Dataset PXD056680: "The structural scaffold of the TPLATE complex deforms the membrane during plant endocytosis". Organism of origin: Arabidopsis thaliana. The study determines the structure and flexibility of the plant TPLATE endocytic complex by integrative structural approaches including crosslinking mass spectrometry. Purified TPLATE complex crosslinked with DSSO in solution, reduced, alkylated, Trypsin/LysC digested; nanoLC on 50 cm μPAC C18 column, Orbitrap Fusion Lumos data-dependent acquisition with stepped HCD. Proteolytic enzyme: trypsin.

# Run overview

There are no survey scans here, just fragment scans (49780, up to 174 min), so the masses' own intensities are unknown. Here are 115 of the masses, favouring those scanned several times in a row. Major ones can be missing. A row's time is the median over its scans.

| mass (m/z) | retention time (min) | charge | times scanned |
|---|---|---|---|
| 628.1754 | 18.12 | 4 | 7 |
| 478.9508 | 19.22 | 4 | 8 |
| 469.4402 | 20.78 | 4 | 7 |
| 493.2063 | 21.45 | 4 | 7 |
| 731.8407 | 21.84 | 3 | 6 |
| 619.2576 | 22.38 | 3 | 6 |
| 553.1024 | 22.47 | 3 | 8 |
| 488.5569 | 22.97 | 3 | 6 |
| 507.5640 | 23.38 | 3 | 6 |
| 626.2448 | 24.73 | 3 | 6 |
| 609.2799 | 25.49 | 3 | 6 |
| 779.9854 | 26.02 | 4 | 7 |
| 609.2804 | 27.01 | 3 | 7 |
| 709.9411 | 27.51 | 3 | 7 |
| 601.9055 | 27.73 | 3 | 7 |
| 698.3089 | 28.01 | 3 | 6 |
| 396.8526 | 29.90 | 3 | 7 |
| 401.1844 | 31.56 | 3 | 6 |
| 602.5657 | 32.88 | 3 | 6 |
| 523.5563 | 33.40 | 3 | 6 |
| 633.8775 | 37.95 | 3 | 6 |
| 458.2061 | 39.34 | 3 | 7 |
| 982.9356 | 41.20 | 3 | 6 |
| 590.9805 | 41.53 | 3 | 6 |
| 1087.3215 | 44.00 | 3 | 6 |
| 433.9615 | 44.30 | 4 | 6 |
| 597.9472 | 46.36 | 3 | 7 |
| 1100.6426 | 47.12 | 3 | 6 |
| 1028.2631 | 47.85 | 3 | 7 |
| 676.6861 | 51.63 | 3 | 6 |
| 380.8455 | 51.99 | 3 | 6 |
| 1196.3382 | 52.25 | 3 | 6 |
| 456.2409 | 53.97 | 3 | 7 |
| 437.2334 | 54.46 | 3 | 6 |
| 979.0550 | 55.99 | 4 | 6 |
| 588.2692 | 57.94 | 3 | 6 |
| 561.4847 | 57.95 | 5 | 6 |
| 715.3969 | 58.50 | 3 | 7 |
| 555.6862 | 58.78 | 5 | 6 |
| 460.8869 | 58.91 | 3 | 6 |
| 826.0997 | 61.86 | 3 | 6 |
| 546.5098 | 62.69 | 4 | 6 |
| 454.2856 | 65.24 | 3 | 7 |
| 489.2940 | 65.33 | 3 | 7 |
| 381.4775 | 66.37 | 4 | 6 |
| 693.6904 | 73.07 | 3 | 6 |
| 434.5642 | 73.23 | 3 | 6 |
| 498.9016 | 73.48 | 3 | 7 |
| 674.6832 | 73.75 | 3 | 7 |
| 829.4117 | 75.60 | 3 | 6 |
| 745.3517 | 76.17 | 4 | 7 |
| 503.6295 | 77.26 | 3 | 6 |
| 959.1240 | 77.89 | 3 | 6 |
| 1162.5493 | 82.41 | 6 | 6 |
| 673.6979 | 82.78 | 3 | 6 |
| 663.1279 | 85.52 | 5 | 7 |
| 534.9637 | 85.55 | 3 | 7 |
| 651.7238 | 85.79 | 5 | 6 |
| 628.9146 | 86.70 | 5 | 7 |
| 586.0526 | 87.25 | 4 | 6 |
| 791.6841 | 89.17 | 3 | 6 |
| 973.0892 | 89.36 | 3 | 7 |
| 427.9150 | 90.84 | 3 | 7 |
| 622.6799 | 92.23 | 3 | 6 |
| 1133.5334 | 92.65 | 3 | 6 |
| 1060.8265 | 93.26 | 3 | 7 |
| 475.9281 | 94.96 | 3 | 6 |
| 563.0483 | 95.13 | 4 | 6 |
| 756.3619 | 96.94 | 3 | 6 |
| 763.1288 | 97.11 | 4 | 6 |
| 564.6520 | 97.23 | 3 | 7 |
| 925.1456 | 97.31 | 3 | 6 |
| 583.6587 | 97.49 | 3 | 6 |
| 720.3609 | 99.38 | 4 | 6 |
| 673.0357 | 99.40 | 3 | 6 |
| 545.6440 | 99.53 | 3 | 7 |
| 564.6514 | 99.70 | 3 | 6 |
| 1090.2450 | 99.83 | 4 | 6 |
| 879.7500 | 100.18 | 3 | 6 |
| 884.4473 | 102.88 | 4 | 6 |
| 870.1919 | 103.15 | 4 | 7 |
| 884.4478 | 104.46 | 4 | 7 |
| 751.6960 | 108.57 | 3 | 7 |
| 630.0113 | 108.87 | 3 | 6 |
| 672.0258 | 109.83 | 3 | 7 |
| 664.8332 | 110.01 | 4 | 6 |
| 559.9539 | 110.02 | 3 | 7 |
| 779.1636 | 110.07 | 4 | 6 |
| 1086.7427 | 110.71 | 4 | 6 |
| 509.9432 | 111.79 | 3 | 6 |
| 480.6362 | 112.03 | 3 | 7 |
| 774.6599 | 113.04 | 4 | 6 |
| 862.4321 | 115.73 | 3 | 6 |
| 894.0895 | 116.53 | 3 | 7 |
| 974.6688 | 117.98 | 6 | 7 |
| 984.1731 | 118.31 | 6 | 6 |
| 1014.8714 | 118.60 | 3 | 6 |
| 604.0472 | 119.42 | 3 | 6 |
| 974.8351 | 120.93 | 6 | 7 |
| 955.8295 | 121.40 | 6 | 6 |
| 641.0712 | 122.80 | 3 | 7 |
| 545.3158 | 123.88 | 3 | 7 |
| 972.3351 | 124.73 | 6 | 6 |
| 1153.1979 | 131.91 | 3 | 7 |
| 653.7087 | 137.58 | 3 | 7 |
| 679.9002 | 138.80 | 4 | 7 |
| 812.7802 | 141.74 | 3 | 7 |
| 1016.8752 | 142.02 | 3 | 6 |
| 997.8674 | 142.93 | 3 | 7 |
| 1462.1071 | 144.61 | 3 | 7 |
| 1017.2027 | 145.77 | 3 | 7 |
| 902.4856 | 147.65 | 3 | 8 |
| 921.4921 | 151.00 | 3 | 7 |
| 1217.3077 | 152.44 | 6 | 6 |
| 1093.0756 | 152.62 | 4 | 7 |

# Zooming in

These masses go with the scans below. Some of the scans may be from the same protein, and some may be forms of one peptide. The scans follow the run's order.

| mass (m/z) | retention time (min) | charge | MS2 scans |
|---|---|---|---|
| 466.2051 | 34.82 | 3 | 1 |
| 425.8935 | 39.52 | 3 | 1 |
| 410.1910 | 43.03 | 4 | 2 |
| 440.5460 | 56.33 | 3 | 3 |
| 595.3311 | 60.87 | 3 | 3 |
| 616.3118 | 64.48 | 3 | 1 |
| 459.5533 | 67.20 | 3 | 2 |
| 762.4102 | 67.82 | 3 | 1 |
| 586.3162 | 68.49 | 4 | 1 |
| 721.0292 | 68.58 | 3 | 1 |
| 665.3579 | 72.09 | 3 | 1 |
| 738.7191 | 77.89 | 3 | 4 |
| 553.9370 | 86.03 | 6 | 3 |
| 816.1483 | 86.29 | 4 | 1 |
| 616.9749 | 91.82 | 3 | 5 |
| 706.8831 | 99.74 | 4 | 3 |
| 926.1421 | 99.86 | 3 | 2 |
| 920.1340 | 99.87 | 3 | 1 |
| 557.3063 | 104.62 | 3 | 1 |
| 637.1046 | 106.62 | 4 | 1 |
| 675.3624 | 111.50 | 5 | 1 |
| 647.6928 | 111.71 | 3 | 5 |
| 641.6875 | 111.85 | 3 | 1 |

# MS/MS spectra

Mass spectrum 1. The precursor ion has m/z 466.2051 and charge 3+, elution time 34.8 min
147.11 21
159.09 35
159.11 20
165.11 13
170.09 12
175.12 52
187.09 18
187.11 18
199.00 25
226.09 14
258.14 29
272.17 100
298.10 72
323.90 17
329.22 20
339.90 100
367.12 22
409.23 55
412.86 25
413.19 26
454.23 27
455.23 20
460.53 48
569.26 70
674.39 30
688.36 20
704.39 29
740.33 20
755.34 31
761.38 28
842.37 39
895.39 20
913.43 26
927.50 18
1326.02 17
Peaks accounted for: y1 = 175.12 | y2 = 272.17 | y3 = 409.23 | y4 = 569.26 | y5 = 755.34 | y6 = 842.37 | y10^3+ = 412.86 | b2 = 298.10 | y7-H2O = 895.39 | b3-H2O = 367.12 | internal-SV-CO = 159.11 | internal-SV = 187.11 | internal-SVA = 258.14 | imm. W = 159.09 | y10^3+ iso1 = 413.19
Best candidate: C(cam)HSVASWC(cam)HPR, 0.99
From: Transducin/WD40 repeat-like superfamily protein (TWD40-2, F4KIH8)

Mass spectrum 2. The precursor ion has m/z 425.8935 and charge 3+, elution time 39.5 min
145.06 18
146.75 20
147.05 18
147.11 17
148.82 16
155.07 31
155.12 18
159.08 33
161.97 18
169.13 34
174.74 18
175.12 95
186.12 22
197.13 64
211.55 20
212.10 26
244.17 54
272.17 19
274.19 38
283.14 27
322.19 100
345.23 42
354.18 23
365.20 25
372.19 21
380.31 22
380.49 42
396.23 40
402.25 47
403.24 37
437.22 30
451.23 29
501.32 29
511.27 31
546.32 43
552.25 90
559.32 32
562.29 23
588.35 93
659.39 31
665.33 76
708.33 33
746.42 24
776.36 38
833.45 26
Peaks accounted for: y1 = 175.12 | y2 = 274.19 | y3 = 402.25 | y4 = 501.32 | y5 = 588.35 | y6 = 659.39 | y7 = 746.42 | y8 = 833.45 | b5 = 372.19 | y7-NH3^2+ = 365.20 | b4-H2O = 283.14 | b5-H2O = 354.18 | a3 = 186.12
Best candidate: AAASAASSASVQVR, 0.99
From: Transducin/WD40 repeat-like superfamily protein (TWD40-2, F4KIH8)

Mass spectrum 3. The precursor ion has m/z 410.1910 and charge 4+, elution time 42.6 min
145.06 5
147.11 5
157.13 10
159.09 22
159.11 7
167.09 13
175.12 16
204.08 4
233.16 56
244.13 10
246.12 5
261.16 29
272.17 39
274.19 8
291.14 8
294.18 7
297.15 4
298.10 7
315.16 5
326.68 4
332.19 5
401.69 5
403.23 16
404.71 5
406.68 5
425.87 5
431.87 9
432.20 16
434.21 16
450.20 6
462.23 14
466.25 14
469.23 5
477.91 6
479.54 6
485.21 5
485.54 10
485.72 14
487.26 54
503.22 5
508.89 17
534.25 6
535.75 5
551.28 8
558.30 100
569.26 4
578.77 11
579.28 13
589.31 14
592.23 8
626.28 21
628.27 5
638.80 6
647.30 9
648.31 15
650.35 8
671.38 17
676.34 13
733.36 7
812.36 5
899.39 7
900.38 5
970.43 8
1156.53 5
Peaks accounted for: y1 = 175.12 | y2 = 272.17 | y3 = 466.25 | y4 = 626.28 | y5 = 812.36 | y5^2+ = 406.68 | y6 = 899.39 | y6^2+ = 450.20 | y7 = 970.43 | y7^2+ = 485.72 | y9 = 1156.53 | y9^2+ = 578.77 | y10^2+ = 647.30 | y10^3+ = 431.87 | y11^3+ = 485.21 | y12^3+ = 508.89 | a2 = 157.13 | imm. W = 159.09
Best candidate: LAC(cam)HSVASWC(cam)H(cam)PR, 0.90
From: Transducin/WD40 repeat-like superfamily protein (TWD40-2, F4KIH8)

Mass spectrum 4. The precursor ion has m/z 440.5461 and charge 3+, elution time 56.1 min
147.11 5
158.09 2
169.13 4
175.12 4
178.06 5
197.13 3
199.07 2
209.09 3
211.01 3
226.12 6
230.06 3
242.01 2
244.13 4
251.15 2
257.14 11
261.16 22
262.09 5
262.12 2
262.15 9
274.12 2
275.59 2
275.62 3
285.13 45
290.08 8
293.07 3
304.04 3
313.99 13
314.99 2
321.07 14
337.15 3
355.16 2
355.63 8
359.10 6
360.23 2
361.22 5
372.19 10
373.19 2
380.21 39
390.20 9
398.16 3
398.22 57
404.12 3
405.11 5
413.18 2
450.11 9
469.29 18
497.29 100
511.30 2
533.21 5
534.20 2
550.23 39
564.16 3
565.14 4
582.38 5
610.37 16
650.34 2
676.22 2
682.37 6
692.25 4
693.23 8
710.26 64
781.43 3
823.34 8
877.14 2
Peaks accounted for: y1 = 147.11 | y2 = 261.16 | y3 = 390.20 | y4 = 550.23 | y4^2+ = 275.62 | y5 = 710.26 | y5^2+ = 355.63 | y6 = 823.34 | b2 = 285.13 | b3 = 398.22 | b4 = 497.29 | b5 = 610.37 | y2-NH3 = 244.13 | y3-H2O = 372.19 | y4-NH3 = 533.21 | y5-H2O = 692.25 | y5-NH3 = 693.23 | b3-H2O = 380.21 | a2 = 257.14 | a4 = 469.29 | a5 = 582.38 | internal-C(cam)E-CO = 262.09 | internal-IC(cam) = 274.12 | internal-C(cam)E = 290.08 | internal-C(cam)C(cam)-CO = 293.07 | internal-C(cam)C(cam) = 321.07 | internal-FLV = 360.23 | internal-C(cam)EN = 404.12 | internal-C(cam)C(cam)E = 450.11 | internal-C(cam)C(cam)EN = 564.16
Best candidate: HFLVIC(cam)C(cam)ENK, 0.99
From: Transducin/WD40 repeat-like superfamily protein (TWD40-2, F4KIH8)

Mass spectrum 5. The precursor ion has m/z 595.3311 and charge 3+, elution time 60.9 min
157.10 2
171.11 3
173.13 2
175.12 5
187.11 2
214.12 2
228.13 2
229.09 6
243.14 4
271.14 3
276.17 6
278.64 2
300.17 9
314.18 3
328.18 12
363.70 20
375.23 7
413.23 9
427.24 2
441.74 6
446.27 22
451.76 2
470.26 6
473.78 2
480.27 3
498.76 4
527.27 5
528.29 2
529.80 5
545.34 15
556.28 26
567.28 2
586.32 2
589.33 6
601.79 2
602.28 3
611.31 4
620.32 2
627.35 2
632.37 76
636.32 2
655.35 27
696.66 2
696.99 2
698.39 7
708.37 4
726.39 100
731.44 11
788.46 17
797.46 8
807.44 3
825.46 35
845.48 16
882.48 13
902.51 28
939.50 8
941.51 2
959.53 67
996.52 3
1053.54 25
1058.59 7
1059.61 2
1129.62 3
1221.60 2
Peaks accounted for: y1 = 175.12 | y2 = 276.17 | y3 = 375.23 | y4 = 446.27 | y5 = 545.34 | y6 = 632.37 | y7 = 731.44 | y8 = 788.46 | y9 = 845.48 | y10 = 902.51 | y10^2+ = 451.76 | y11 = 959.53 | y11^2+ = 480.27 | y12 = 1058.59 | y12^2+ = 529.80 | y13 = 1129.62 | b4 = 556.28 | b4^2+ = 278.64 | b5 = 655.35 | b5^2+ = 328.18 | b6 = 726.39 | b6^2+ = 363.70 | b7 = 825.46 | b7^2+ = 413.23 | b8 = 882.48 | b8^2+ = 441.74 | b9 = 939.50 | b9^2+ = 470.26 | b10 = 996.52 | b10^2+ = 498.76 | b11 = 1053.54 | b11^2+ = 527.27 | b13^2+ = 620.32 | b6-H2O = 708.37 | b7-H2O = 807.44 | b13-H2O^2+ = 611.31 | a4 = 528.29 | a5 = 627.35 | a6 = 698.39 | a7 = 797.46 | prec-H2O^3+ = 589.33 | internal-VG = 157.10 | internal-VA = 171.11 | internal-VS = 187.11 | internal-VN = 214.12 | internal-AVG = 228.13 | internal-GGGG = 229.09 | internal-VGGG = 271.14
Best candidate: (cam)-RVNEVAVGGGGVSVAVTR, 0.45; else RVNE(cam)VAVGGGGVSVAVTR, 0.15
From: Transducin/WD40 repeat-like superfamily protein (TWD40-2, F4KIH8), if the peptide is right

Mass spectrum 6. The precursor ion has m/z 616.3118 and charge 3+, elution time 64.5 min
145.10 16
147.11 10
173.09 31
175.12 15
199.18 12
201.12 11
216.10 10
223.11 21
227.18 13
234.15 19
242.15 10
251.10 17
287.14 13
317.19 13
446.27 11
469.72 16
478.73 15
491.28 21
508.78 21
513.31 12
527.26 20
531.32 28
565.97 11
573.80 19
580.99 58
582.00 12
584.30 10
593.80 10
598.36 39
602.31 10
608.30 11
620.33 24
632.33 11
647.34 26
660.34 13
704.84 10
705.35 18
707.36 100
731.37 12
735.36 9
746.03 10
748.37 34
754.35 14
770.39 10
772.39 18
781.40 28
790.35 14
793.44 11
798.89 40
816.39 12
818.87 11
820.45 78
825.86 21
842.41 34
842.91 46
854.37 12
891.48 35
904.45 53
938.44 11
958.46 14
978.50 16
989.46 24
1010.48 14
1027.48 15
Peaks accounted for: y1 = 147.11 | y2 = 234.15 | y5 = 491.28 | y6 = 620.33 | y7 = 707.36 | y8 = 820.45 | y9 = 891.48 | y10 = 978.50 | b2 = 173.09 | b3 = 287.14 | b6 = 584.30 | b11 = 1027.48 | y16-NH3^2+ = 772.39 | b10-H2O = 938.44 | a2 = 145.10
Best candidate: TANPSLGNNSALSESGLSK, 0.99
From: Transducin/WD40 repeat-like superfamily protein (TWD40-2, F4KIH8)

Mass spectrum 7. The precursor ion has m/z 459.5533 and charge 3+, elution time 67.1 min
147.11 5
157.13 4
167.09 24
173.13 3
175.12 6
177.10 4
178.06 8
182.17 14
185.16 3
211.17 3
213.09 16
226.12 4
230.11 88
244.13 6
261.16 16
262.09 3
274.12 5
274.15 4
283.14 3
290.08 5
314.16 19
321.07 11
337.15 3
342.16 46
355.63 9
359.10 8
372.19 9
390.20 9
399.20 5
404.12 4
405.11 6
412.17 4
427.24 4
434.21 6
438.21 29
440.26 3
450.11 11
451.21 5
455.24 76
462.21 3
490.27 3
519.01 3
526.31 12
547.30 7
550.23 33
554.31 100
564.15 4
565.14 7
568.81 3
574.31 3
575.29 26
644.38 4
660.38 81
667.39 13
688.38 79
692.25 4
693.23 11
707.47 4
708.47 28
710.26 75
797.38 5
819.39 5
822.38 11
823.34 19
Peaks accounted for: y1 = 147.11 | y2 = 261.16 | y3 = 390.20 | y4 = 550.23 | y5 = 710.26 | y5^2+ = 355.63 | y6 = 823.34 | y6^2+ = 412.17 | b2 = 342.16 | b3 = 455.24 | b4 = 554.31 | b5 = 667.39 | y2-NH3 = 244.13 | y3-H2O = 372.19 | y5-H2O = 692.25 | y5-NH3 = 693.23 | a1 = 167.09 | a2 = 314.16 | a3 = 427.24 | a4 = 526.31 | internal-C(cam)E-CO = 262.09 | internal-IC(cam) = 274.12 | internal-C(cam)E = 290.08 | internal-C(cam)C(cam) = 321.07 | internal-C(cam)EN = 404.12 | internal-C(cam)C(cam)E = 450.11 | internal-C(cam)C(cam)EN = 564.15
Best candidate: (cam)-HFLVIC(cam)C(cam)ENK, 0.40; else H(cam)FLVIC(cam)C(cam)ENK, 0.30
From: Transducin/WD40 repeat-like superfamily protein (TWD40-2, F4KIH8), if the peptide is right

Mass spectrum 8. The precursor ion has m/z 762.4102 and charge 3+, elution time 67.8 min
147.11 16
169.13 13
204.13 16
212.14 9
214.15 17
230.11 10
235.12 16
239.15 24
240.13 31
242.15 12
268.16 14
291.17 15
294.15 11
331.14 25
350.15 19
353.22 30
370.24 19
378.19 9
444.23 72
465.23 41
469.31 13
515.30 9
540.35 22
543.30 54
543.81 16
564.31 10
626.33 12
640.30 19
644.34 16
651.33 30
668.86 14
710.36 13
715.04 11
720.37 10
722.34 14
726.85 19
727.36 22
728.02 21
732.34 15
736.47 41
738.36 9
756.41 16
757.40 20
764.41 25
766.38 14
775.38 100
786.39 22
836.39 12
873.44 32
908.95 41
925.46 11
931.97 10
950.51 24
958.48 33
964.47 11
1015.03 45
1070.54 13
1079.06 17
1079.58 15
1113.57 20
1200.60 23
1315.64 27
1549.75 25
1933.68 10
Peaks accounted for: y1 = 147.11 | y2 = 204.13 | y3 = 291.17 | y4 = 378.19 | y5 = 465.23 | y7 = 651.33 | y8 = 764.41 | y10 = 950.51 | y11 = 1113.57 | y12 = 1200.60 | y13 = 1315.64 | y14^2+ = 726.85 | y15 = 1549.75 | y15^2+ = 775.38 | y17^2+ = 873.44 | y18^2+ = 908.95 | y19^2+ = 958.48 | y20^2+ = 1015.03 | y21^2+ = 1079.06 | b3 = 370.24 | b4 = 469.31 | b5 = 540.35 | b7 = 736.47 | b10^2+ = 543.30 | y15-H2O^2+ = 766.38 | y21-NH3^2+ = 1070.54 | b2-H2O = 239.15 | b2-NH3 = 240.13 | b3-NH3 = 353.22 | prec-H2O^3+ = 756.41 | internal-QI-CO = 214.15 | internal-PH = 235.12 | internal-QI = 242.15 | internal-VAP = 268.16 | internal-PHD = 350.15
Best candidate: KQIVAPVPHDSYSVLSVSSSGK, 0.99
From: Transducin/WD40 repeat-like superfamily protein (TWD40-2, F4KIH8)

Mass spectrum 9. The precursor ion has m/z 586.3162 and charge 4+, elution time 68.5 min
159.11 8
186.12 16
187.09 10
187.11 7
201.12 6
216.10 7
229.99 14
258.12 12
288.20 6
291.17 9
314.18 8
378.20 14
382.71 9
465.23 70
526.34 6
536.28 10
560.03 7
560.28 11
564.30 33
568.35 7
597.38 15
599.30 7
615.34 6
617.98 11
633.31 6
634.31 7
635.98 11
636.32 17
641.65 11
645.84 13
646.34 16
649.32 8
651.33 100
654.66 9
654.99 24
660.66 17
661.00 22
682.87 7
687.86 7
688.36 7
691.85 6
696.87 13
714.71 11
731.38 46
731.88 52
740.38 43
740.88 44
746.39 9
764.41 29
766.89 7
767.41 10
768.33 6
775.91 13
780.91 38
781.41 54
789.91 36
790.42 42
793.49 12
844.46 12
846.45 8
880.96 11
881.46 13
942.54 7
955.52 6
Compared with scan 8, this peptide measures about 57.03 Da heavier. The peaks in common include scan 8's y3, y4, y5, y7 and y8. Shifted by that mass: scan 8's b4 to 526.34, b7 to 793.49.
Peaks accounted for: y3 = 291.17 | y4 = 378.20 | y5 = 465.23 | y6 = 564.30 | y7 = 651.33 | y8 = 764.41 | y8^2+ = 382.71 | b1 = 186.12 | b2 = 314.18 | b4 = 526.34 | b7 = 793.49 | b11^2+ = 615.34 | b12^2+ = 696.87 | b13^2+ = 740.38 | b14^2+ = 789.91 | b15^2+ = 846.45 | y2-NH3 = 187.11 | y7-H2O = 633.31 | y13-H2O^2+ = 649.32 | b12-H2O^2+ = 687.86 | b13-H2O^2+ = 731.38 | b14-H2O^2+ = 780.91 | b16-H2O^2+ = 880.96 | b16-NH3^2+ = 881.46 | prec^3+ = 781.41 | internal-LS = 201.12 | b12-H2O^2+ iso1 = 688.36 | b13-H2O^2+ iso1 = 731.88 | b13^2+ iso1 = 740.88 | b14^2+ iso1 = 790.42
Best candidate: (cam)-KQIVAPVPHDSYSVLSVSSSGK, 0.50; else K(cam)QIVAPVPHDSYSVLSVSSSGK, 0.35
From: Transducin/WD40 repeat-like superfamily protein (TWD40-2, F4KIH8)

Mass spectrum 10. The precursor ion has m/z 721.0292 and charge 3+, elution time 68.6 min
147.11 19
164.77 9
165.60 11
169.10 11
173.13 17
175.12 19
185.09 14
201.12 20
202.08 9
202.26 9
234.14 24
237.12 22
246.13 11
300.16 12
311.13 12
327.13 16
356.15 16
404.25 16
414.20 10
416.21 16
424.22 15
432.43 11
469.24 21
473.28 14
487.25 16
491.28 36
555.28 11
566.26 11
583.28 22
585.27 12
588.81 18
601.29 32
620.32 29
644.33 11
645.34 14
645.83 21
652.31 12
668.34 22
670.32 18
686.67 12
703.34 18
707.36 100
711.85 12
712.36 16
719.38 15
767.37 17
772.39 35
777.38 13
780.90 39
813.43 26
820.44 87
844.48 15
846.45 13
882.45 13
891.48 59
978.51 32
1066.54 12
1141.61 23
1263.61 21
Relative to scan 6, this peptide measures about 314.15 Da heavier. Shared peaks include that scan's y1, y2, y5, y6, y7, y8, y9 and y10. Shifted by that mass: that scan's b2 to 487.25 (b5 here), b3 to 601.29 (b6 here).
Peaks accounted for: y1 = 147.11 | y2 = 234.14 | y4 = 404.25 | y5 = 491.28 | y6 = 620.32 | y7 = 707.36 | y8 = 820.44 | y9 = 891.48 | y10 = 978.51 | y13 = 1263.61 | y16^2+ = 780.90 | b2 = 201.12 | b4 = 416.21 | b5 = 487.25 | b6 = 601.29 | y3-NH3^2+ = 165.60 | y16-NH3^2+ = 772.39 | b5-H2O = 469.24 | b6-H2O = 583.28 | b8-H2O = 767.37 | a2 = 173.13 | internal-PS = 185.09 | internal-SN = 202.08
Best candidate: LSNTANPSLGNNSALSESGLSK, 0.99
From: Transducin/WD40 repeat-like superfamily protein (TWD40-2, F4KIH8)

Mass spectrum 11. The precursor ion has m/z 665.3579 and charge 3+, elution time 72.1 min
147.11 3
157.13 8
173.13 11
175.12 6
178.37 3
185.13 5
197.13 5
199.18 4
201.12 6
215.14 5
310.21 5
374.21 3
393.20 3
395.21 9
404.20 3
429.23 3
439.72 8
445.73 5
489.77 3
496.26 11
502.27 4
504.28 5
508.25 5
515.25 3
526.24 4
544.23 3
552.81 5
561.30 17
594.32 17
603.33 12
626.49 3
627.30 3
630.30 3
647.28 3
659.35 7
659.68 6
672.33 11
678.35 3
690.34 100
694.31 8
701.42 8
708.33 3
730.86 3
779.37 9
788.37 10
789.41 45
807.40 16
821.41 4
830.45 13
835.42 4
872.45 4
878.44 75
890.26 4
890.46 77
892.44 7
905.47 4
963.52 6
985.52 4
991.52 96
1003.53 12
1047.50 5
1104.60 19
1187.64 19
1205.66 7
Peaks accounted for: y1 = 147.11 | y5 = 504.28 | y6 = 561.30 | y7 = 690.34 | y8 = 789.41 | y8^2+ = 395.21 | y9 = 890.46 | y9^2+ = 445.73 | y10 = 1003.53 | y10^2+ = 502.27 | b5 = 508.25 | b7 = 694.31 | b8 = 807.40 | b8^2+ = 404.20 | b9 = 878.44 | b9^2+ = 439.72 | b10 = 991.52 | b10^2+ = 496.26 | b11 = 1104.60 | b11^2+ = 552.81 | b12 = 1205.66 | b12^2+ = 603.33 | y2-NH3 = 201.12 | y7-H2O = 672.33 | y9-H2O = 872.45 | b12-H2O = 1187.64 | a10 = 963.52 | prec-H2O^3+ = 659.35 | prec-NH3^3+ = 659.68 | internal-LA-CO = 157.13 | internal-LA = 185.13 | internal-IT-H2O = 197.13 | internal-IT = 215.14
Best candidate: AVAEHGELALITVEGSQAAK, 0.99
From: Transducin/WD40 repeat-like superfamily protein (TWD40-2, F4KIH8)

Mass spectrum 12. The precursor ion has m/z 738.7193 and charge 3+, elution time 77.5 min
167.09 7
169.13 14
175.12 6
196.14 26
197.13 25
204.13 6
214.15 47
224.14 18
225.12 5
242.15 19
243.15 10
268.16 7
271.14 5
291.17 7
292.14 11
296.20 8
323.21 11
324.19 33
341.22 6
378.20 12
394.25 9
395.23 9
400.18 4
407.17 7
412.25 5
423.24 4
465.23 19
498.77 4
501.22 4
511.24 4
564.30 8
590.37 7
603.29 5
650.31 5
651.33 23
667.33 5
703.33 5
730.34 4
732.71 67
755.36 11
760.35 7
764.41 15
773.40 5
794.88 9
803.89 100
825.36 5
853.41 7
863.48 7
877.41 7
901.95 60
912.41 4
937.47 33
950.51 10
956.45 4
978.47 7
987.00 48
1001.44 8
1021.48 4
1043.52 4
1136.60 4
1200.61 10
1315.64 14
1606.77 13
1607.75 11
Compared with scan 8, this peptide measures about 71.07 Da lighter. Shared peaks include that scan's y3, y4, y5, y7, y8, y10, y12 and y13.
Peaks accounted for: y2 = 204.13 | y3 = 291.17 | y4 = 378.20 | y5 = 465.23 | y6 = 564.30 | y7 = 651.33 | y8 = 764.41 | y9 = 863.48 | y10 = 950.51 | y12 = 1200.61 | y13 = 1315.64 | y14^2+ = 755.36 | y15 = 1606.77 | y15^2+ = 803.89 | y17^2+ = 901.95 | y18^2+ = 937.47 | y19^2+ = 987.00 | b2 = 242.15 | b3 = 341.22 | y9-H2O^2+ = 423.24 | y15-H2O^2+ = 794.88 | b2-H2O = 224.14 | b2-NH3 = 225.12 | b3-H2O = 323.21 | b3-NH3 = 324.19 | b4-H2O = 394.25 | b4-NH3 = 395.23 | b6-H2O = 590.37 | b9-H2O^2+ = 498.77 | b12-H2O^2+ = 667.33 | b14-H2O^2+ = 773.40 | a2 = 214.15 | prec-H2O^3+ = 732.71 | internal-PV-CO = 169.13 | internal-PV = 197.13 | internal-VAP = 268.16 | internal-PH(cam) = 292.14 | internal-PH(cam)D = 407.17 | internal-PVPH(cam)D = 603.29
Best candidate: QIVAPVPH(cam)DSYSVLSVSSSGK, 0.90
From: Transducin/WD40 repeat-like superfamily protein (TWD40-2, F4KIH8)

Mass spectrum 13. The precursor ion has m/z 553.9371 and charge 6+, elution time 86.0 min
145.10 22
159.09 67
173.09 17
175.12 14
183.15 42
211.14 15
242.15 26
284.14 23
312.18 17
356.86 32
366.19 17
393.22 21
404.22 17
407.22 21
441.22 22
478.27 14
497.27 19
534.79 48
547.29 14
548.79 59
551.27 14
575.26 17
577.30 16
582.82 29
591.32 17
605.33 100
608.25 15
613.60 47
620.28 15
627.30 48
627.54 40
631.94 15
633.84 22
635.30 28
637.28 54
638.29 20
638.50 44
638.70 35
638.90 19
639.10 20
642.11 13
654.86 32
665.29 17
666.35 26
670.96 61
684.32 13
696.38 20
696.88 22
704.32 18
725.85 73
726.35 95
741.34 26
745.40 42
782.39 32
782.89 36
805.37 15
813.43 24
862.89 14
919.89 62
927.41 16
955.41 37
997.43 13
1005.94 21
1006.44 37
Peaks accounted for: y1 = 175.12 | y2 = 312.18 | y3 = 441.22 | y4 = 627.30 | y5 = 741.34 | y6 = 927.41 | y13^3+ = 575.26 | y14^2+ = 919.89 | y14^3+ = 613.60 | y15^2+ = 955.41 | y15^3+ = 637.28 | y16^2+ = 1005.94 | y16^3+ = 670.96 | b2 = 242.15 | b4 = 478.27 | b7 = 813.43 | b7^2+ = 407.22 | b9^2+ = 548.79 | b9^3+ = 366.19 | b10^2+ = 605.33 | b11^2+ = 654.86 | b12-H2O^2+ = 696.38 | b12-NH3^2+ = 696.88 | internal-TA-CO = 145.10 | internal-TA = 173.09 | internal-PW = 284.14 | imm. W = 159.09 | y16^2+ iso1 = 1006.44
Best candidate: IQVHPTHPWLVTADDSDH(cam)VSVWNWEHR, 0.55; else IQVHPTHPWLVTADD(cam)SDHVSVWNWEHR, 0.05; else IQVHPTHPWLVTADDSD(cam)HVSVWNWEHR, 0.05; else IQVHPTHPWLVTAD(cam)DSDHVSVWNWEHR, 0.05
From: Transducin/WD40 repeat-like superfamily protein (TWD40-2, F4KIH8), if the peptide is right

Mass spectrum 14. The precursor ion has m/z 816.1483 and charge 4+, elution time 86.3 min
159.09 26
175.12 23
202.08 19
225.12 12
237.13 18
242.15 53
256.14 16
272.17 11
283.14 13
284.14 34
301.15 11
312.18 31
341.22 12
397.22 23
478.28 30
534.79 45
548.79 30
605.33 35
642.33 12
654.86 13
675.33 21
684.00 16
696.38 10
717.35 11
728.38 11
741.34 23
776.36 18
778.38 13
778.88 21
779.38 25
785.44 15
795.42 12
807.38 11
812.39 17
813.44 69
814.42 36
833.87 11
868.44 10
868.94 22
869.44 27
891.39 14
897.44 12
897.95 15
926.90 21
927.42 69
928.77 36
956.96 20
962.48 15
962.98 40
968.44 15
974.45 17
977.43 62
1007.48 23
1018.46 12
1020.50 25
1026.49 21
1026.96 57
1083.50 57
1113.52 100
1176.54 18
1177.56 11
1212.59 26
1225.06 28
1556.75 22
Peaks accounted for: y1 = 175.12 | y2 = 312.18 | y5 = 741.34 | y6 = 927.42 | y7 = 1026.49 | y8 = 1113.52 | y9 = 1212.59 | y10^2+ = 675.33 | y12^2+ = 776.36 | y13^2+ = 833.87 | y15^2+ = 926.90 | y16^2+ = 977.43 | y17^2+ = 1026.96 | y18^2+ = 1083.50 | y19^2+ = 1176.54 | y20^2+ = 1225.06 | y23^3+ = 928.77 | y24^3+ = 974.45 | y25^3+ = 1007.48 | b2 = 242.15 | b3 = 341.22 | b4 = 478.28 | b7 = 813.44 | b9^2+ = 548.79 | b10^2+ = 605.33 | b11^2+ = 654.86 | b17^2+ = 956.96 | b18^3+ = 684.00 | b2-NH3 = 225.12 | b7-H2O = 795.42 | b12-H2O^2+ = 696.38 | a7 = 785.44 | internal-VH = 237.13 | internal-PW-CO = 256.14 | internal-PW = 284.14 | internal-PWL = 397.22 | imm. W = 159.09
Best candidate: IQVHPTHPWLVTADDSDHVSVWNWEHR, 0.99
From: Transducin/WD40 repeat-like superfamily protein (TWD40-2, F4KIH8)

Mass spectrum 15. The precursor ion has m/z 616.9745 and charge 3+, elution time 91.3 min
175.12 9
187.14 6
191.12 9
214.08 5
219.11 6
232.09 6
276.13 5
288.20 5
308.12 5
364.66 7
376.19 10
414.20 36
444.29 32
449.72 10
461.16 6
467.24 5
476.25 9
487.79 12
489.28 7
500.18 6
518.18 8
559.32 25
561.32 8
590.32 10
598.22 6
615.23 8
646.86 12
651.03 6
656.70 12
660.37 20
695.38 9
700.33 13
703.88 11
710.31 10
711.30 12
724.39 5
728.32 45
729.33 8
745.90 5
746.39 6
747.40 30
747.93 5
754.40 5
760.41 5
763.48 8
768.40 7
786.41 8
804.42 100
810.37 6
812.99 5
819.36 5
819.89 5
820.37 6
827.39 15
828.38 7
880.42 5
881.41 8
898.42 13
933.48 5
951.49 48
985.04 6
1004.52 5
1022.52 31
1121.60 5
Peaks accounted for: y1 = 175.12 | y2 = 288.20 | y4 = 444.29 | y5 = 559.32 | y6 = 660.37 | y7 = 747.40 | y8 = 804.42 | y9 = 951.49 | y9^2+ = 476.25 | y10 = 1022.52 | y11 = 1121.60 | b3 = 232.09 | b5 = 461.16 | b6 = 518.18 | b7 = 615.23 | b8 = 728.32 | b9 = 827.39 | b10 = 898.42 | y8-H2O = 786.41 | y9-H2O = 933.48 | y9-H2O^2+ = 467.24 | b3-H2O = 214.08 | b6-H2O = 500.18 | b8-H2O = 710.31 | b10-H2O = 880.42 | a8 = 700.33 | internal-AF-CO = 191.12 | internal-AF = 219.11 | internal-AFG = 276.13
Best candidate: SSGGD(cam)GPLVAFGSTDGVIR, 0.60; else (cam)-SSGGDGPLVAFGSTDGVIR, 0.10
From: Transducin/WD40 repeat-like superfamily protein (TWD40-2, F4KIH8), if the peptide is right

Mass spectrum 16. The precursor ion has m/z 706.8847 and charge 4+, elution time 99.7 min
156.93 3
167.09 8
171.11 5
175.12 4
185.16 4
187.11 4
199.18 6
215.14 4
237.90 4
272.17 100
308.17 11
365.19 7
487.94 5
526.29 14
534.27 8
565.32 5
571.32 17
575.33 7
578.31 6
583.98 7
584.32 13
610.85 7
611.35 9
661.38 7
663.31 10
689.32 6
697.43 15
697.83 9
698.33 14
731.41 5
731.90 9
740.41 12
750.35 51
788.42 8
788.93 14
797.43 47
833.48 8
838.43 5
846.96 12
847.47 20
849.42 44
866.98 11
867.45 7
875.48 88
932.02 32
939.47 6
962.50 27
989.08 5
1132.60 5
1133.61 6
Peaks accounted for: y1 = 175.12 | y2 = 272.17 | y4 = 534.27 | y5 = 663.31 | y6 = 750.35 | y7 = 849.42 | y8 = 962.50 | y10 = 1132.60 | y16^2+ = 838.43 | b2 = 171.11 | b3 = 365.19 | b5 = 575.33 | b11^2+ = 610.85 | b12^2+ = 661.38 | b14^2+ = 740.41 | b15^2+ = 797.43 | b16^2+ = 846.96 | b17^2+ = 875.48 | b17^3+ = 583.98 | b18^2+ = 932.02 | b14-H2O^2+ = 731.41 | b14-NH3^2+ = 731.90 | b15-NH3^2+ = 788.93 | b17-NH3^2+ = 866.98 | internal-VS = 187.11 | b11^2+ iso1 = 611.35 | b16^2+ iso1 = 847.47 | y10 iso1 = 1133.61
Best candidate: VAH(cam)PLQPHLVATGTNVGIIVSEFDPR, 0.45; else VAHPLQPH(cam)LVATGTNVGIIVSEFDPR, 0.25
From: Transducin/WD40 repeat-like superfamily protein (TWD40-2, F4KIH8), if the peptide is right

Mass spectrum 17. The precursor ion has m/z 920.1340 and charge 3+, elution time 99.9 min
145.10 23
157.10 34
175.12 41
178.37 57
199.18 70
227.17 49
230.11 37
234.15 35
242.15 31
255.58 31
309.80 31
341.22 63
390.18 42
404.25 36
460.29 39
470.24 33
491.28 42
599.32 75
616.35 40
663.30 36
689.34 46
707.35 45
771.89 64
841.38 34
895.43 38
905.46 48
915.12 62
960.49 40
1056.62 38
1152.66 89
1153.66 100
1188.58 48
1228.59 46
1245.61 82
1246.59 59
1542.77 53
Peaks accounted for: y2 = 234.15 | y4 = 404.25 | y5 = 491.28 | y7 = 689.34 | y10 = 960.49 | y12 = 1188.58 | y13 = 1245.61 | y16 = 1542.77 | y16^2+ = 771.89 | b2 = 227.17 | b3 = 341.22 | b5 = 616.35 | y13-NH3 = 1228.59 | b5-NH3 = 599.32 | a2 = 199.18 | internal-QL = 242.15
Best candidate: LLNFQLSNTANPSLGNNSALS(-h2o)ESGLSK, 0.15; else LLNFQLSNTANPSLGNNS(-h2o)ALSESGLSK, 0.15; else LLNFQLSNTANPSLGNNSALSE(-h2o)SGLSK, 0.10
From: Transducin/WD40 repeat-like superfamily protein (TWD40-2, F4KIH8), if the peptide is right

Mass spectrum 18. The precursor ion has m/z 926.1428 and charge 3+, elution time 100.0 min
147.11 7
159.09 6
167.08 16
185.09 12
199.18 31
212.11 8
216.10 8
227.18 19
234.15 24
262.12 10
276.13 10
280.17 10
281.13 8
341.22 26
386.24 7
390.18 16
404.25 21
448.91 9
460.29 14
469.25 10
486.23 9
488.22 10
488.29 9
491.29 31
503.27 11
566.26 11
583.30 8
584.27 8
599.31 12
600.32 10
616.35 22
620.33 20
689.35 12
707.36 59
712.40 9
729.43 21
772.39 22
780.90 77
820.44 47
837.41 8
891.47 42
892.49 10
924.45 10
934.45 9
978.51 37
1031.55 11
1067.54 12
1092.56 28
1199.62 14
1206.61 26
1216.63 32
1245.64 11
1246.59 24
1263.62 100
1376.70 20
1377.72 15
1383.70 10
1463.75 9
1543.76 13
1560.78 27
Against scan 10, this peptide measures about 615.34 Da heavier. Shared peaks include that scan's y5, y6, y7, y8, y9, y10, y13 and y16^2+. Moved by the same mass: scan 10's b4 to 1031.55 (b9 here), b6 to 1216.63 (b11 here).
Peaks accounted for: y1 = 147.11 | y2 = 234.15 | y4 = 404.25 | y5 = 491.29 | y6 = 620.33 | y7 = 707.36 | y8 = 820.44 | y9 = 891.47 | y10 = 978.51 | y11 = 1092.56 | y12 = 1206.61 | y13 = 1263.62 | y14 = 1376.70 | y15 = 1463.75 | y16 = 1560.78 | y16^2+ = 780.90 | b2 = 227.18 | b3 = 341.22 | b4 = 488.29 | b5 = 616.35 | b6 = 729.43 | b9 = 1031.55 | b11 = 1216.63 | y4-H2O = 386.24 | y7-H2O = 689.35 | y13-NH3 = 1246.59 | y16-NH3 = 1543.76 | y16-NH3^2+ = 772.39 | b6-NH3 = 712.40 | b11-NH3 = 1199.62 | b13-NH3 = 1383.70 | a2 = 199.18 | a4 = 460.29 | internal-PS-H2O = 167.08 | internal-PS = 185.09 | internal-NP = 212.11 | internal-NT = 216.10 | internal-NF = 262.12 | internal-FQ = 276.13 | internal-NFQ = 390.18 | internal-PSLGN = 469.25 | internal-LNFQ = 503.27
Best candidate: LLNFQLSNTANPSLGNNSALSESGLSK, 0.99
From: Transducin/WD40 repeat-like superfamily protein (TWD40-2, F4KIH8)

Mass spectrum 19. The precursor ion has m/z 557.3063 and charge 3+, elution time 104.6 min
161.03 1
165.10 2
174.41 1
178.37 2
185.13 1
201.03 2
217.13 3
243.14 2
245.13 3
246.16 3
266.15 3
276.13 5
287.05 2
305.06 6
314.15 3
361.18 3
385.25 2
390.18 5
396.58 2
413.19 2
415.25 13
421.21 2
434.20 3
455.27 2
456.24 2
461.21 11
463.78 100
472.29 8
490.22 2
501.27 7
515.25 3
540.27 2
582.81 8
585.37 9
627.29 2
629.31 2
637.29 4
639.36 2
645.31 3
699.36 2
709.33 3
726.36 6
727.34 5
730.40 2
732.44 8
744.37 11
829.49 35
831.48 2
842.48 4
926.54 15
Peaks accounted for: y4 = 472.29 | y5 = 585.37 | y6 = 732.44 | y7 = 829.49 | y7^2+ = 415.25 | y8 = 926.54 | y8^2+ = 463.78 | b2 = 276.13 | b3 = 390.18 | b4 = 461.21 | b7 = 744.37 | b6-H2O = 627.29 | b7-H2O = 726.36 | b7-NH3 = 727.34 | internal-PF-CO = 217.13 | internal-PF = 245.13 | internal-QNA = 314.15 | internal-PPFL = 455.27
Best candidate: FQNAPSVPPFLSLPR, 0.99
From: Transducin/WD40 repeat-like superfamily protein (TWD40-2, F4KIH8)

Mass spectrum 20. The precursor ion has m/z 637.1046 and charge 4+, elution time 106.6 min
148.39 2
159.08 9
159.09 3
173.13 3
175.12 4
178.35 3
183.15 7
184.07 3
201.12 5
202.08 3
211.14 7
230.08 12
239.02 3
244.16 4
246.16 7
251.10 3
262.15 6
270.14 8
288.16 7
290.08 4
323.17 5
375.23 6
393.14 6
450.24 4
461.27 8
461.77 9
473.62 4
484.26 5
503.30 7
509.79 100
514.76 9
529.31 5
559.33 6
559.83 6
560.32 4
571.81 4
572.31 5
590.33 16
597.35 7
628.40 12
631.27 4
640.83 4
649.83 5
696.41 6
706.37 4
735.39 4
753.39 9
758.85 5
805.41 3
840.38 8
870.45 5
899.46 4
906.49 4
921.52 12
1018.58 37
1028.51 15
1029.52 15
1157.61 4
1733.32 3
Peaks accounted for: y1 = 175.12 | y4 = 484.26 | y5 = 597.35 | y6 = 696.41 | y8 = 921.52 | y8^2+ = 461.27 | y9 = 1018.58 | y9^2+ = 509.79 | y10^2+ = 559.33 | b2 = 159.08 | b5 = 529.31 | b8^2+ = 450.24 | b9 = 1028.51 | b9^2+ = 514.76 | b12-NH3^2+ = 649.83 | b13-NH3^2+ = 706.37 | a3 = 244.16 | internal-LS-CO = 173.13 | internal-PL-CO = 183.15 | internal-LS = 201.12 | internal-PL = 211.14 | internal-LSS-H2O = 270.14 | internal-LSS = 288.16 | internal-C(cam)E = 290.08 | internal-PPQ = 323.17 | y8^2+ iso1 = 461.77 | y10^2+ iso1 = 559.83
Best candidate: SALTRPLC(cam)ELSSLVPPQVLATHR, 0.99
From: Transducin/WD40 repeat-like superfamily protein (TWD40-2, F4KIH8)

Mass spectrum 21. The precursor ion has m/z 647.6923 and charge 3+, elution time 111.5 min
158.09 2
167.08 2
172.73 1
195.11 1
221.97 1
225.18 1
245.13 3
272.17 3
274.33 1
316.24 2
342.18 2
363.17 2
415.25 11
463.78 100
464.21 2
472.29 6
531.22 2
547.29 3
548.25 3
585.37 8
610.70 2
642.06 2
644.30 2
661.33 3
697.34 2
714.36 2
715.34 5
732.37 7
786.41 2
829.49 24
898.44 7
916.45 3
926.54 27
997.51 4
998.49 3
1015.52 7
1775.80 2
Relative to scan 19, this peptide measures about 271.16 Da heavier. The peaks in common include that scan's y4, y5, y7, y7^2+, y8 and y8^2+. Moved by the same mass: scan 19's b2 to 547.29 (b5 here), b3 to 661.33 (b6 here), b4 to 732.37 (b7 here), b7 to 1015.52 (b10 here).
Peaks accounted for: y2 = 272.17 | y4 = 472.29 | y5 = 585.37 | y7 = 829.49 | y7^2+ = 415.25 | y8 = 926.54 | y8^2+ = 463.78 | b5 = 547.29 | b6 = 661.33 | b7 = 732.37 | b9 = 916.45 | b10 = 1015.52 | y1-NH3 = 158.09 | b6-NH3 = 644.30 | b7-H2O = 714.36 | b7-NH3 = 715.34 | b9-H2O = 898.44 | b10-H2O = 997.51 | b10-NH3 = 998.49 | internal-PP = 195.11 | internal-PF = 245.13 | internal-PPF = 342.18 | internal-SFQ = 363.17
Best candidate: LASFQNAPSVPPFLSLPR, 0.99
From: Transducin/WD40 repeat-like superfamily protein (TWD40-2, F4KIH8)

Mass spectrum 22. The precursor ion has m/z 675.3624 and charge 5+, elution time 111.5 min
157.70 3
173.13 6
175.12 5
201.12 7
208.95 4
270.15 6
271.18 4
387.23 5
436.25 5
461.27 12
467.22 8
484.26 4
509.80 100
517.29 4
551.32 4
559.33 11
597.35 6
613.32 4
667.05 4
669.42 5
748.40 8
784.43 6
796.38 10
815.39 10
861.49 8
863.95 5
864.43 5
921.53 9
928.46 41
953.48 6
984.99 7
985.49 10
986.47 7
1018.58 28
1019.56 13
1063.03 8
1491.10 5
Relative to scan 20, this peptide measures about 827.39 Da heavier. Shared peaks include that scan's y1, y4, y5, y8, y8^2+, y9, y9^2+ and y10^2+. Shifted by that mass, divided by the ion's charge: that scan's b2 to 986.47 (b9 here), b9^2+ to 928.46 (b16^2+ here).
Peaks accounted for: y1 = 175.12 | y4 = 484.26 | y5 = 597.35 | y8 = 921.53 | y8^2+ = 461.27 | y9 = 1018.58 | y9^2+ = 509.80 | y10^2+ = 559.33 | b2 = 201.12 | b4 = 467.22 | b9 = 986.47 | b16^2+ = 928.46 | b19-H2O^2+ = 1063.03 | a2 = 173.13 | internal-SSLV = 387.23
Best candidate: SIEHPTYSALTRPLC(cam)ELSSLVPPQVLATHR, 0.90
From: Transducin/WD40 repeat-like superfamily protein (TWD40-2, F4KIH8)

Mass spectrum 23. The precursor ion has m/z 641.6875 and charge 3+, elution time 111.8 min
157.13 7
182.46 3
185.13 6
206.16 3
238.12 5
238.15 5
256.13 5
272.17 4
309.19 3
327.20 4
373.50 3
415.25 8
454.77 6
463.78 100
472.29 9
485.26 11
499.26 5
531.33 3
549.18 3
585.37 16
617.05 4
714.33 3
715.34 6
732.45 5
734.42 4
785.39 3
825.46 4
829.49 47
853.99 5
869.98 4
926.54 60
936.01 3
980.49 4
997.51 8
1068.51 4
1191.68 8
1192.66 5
Peaks accounted for: y4 = 472.29 | y5 = 585.37 | y6 = 732.45 | y7 = 829.49 | y7^2+ = 415.25 | y8 = 926.54 | y8^2+ = 463.78 | y11 = 1191.68 | y16^2+ = 869.98 | b2 = 185.13 | b10 = 997.51 | y8-H2O^2+ = 454.77 | b7-NH3 = 715.34 | b10-NH3 = 980.49 | a2 = 157.13 | internal-APS(-h2o) = 238.12
Best candidate: LASFQNAPS(-h2o)VPPFLSLPR, 0.35
From: Transducin/WD40 repeat-like superfamily protein (TWD40-2, F4KIH8), if the peptide is right

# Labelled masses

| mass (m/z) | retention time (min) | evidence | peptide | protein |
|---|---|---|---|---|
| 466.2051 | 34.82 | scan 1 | C(cam)HSVASWC(cam)HPR | TWD40-2 |
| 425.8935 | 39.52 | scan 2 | AAASAASSASVQVR | TWD40-2 |
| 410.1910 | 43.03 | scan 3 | LAC(cam)HSVASWC(cam)H(cam)PR | TWD40-2 |
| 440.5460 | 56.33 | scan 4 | HFLVIC(cam)C(cam)ENK | TWD40-2 |
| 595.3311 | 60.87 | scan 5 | (cam)-RVNEVAVGGGGVSVAVTR (only a guess) | TWD40-2, if the peptide is right |
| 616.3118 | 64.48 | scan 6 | TANPSLGNNSALSESGLSK | TWD40-2 |
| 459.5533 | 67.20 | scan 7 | (cam)-HFLVIC(cam)C(cam)ENK (only a guess) | TWD40-2, if the peptide is right |
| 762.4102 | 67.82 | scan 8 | KQIVAPVPHDSYSVLSVSSSGK | TWD40-2 |
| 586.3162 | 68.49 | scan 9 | (cam)-KQIVAPVPHDSYSVLSVSSSGK (site uncertain) | TWD40-2 |
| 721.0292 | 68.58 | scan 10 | LSNTANPSLGNNSALSESGLSK | TWD40-2 |
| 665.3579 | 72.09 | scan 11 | AVAEHGELALITVEGSQAAK | TWD40-2 |
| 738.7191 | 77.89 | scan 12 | QIVAPVPH(cam)DSYSVLSVSSSGK | TWD40-2 |
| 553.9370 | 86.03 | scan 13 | IQVHPTHPWLVTADDSDH(cam)VSVWNWEHR (uncertain) | TWD40-2, if the peptide is right |
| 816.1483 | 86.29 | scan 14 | IQVHPTHPWLVTADDSDHVSVWNWEHR | TWD40-2 |
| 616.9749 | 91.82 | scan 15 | SSGGD(cam)GPLVAFGSTDGVIR (uncertain) | TWD40-2, if the peptide is right |
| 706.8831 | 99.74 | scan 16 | VAH(cam)PLQPHLVATGTNVGIIVSEFDPR (only a guess) | TWD40-2, if the peptide is right |
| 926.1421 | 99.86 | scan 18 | LLNFQLSNTANPSLGNNSALSESGLSK | TWD40-2 |
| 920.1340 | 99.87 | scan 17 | LLNFQLSNTANPSLGNNSALS(-h2o)ESGLSK (only a guess) | TWD40-2, if the peptide is right |
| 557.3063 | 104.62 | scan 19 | FQNAPSVPPFLSLPR | TWD40-2 |
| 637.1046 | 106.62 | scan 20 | SALTRPLC(cam)ELSSLVPPQVLATHR | TWD40-2 |
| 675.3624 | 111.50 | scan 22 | SIEHPTYSALTRPLC(cam)ELSSLVPPQVLATHR | TWD40-2 |
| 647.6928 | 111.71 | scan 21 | LASFQNAPSVPPFLSLPR | TWD40-2 |
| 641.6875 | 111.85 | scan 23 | LASFQNAPS(-h2o)VPPFLSLPR (only a guess) | TWD40-2, if the peptide is right |

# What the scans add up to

- Scans 1, 2, 3, 4, 6, 8, 9, 10, 11, 12, 14, 18, 19, 20, 21 and 22: 15 peptides of Transducin/WD40 repeat-like superfamily protein (TWD40-2, F4KIH8). These scans cover residues 17-43, 134-143, 310-322, 339-368, 430-456, 470-491, 566-579, 775-794 and 810-827 of its 1377 residues. Scans 5, 7, 13, 15, 16, 17 and 23 may belong here too.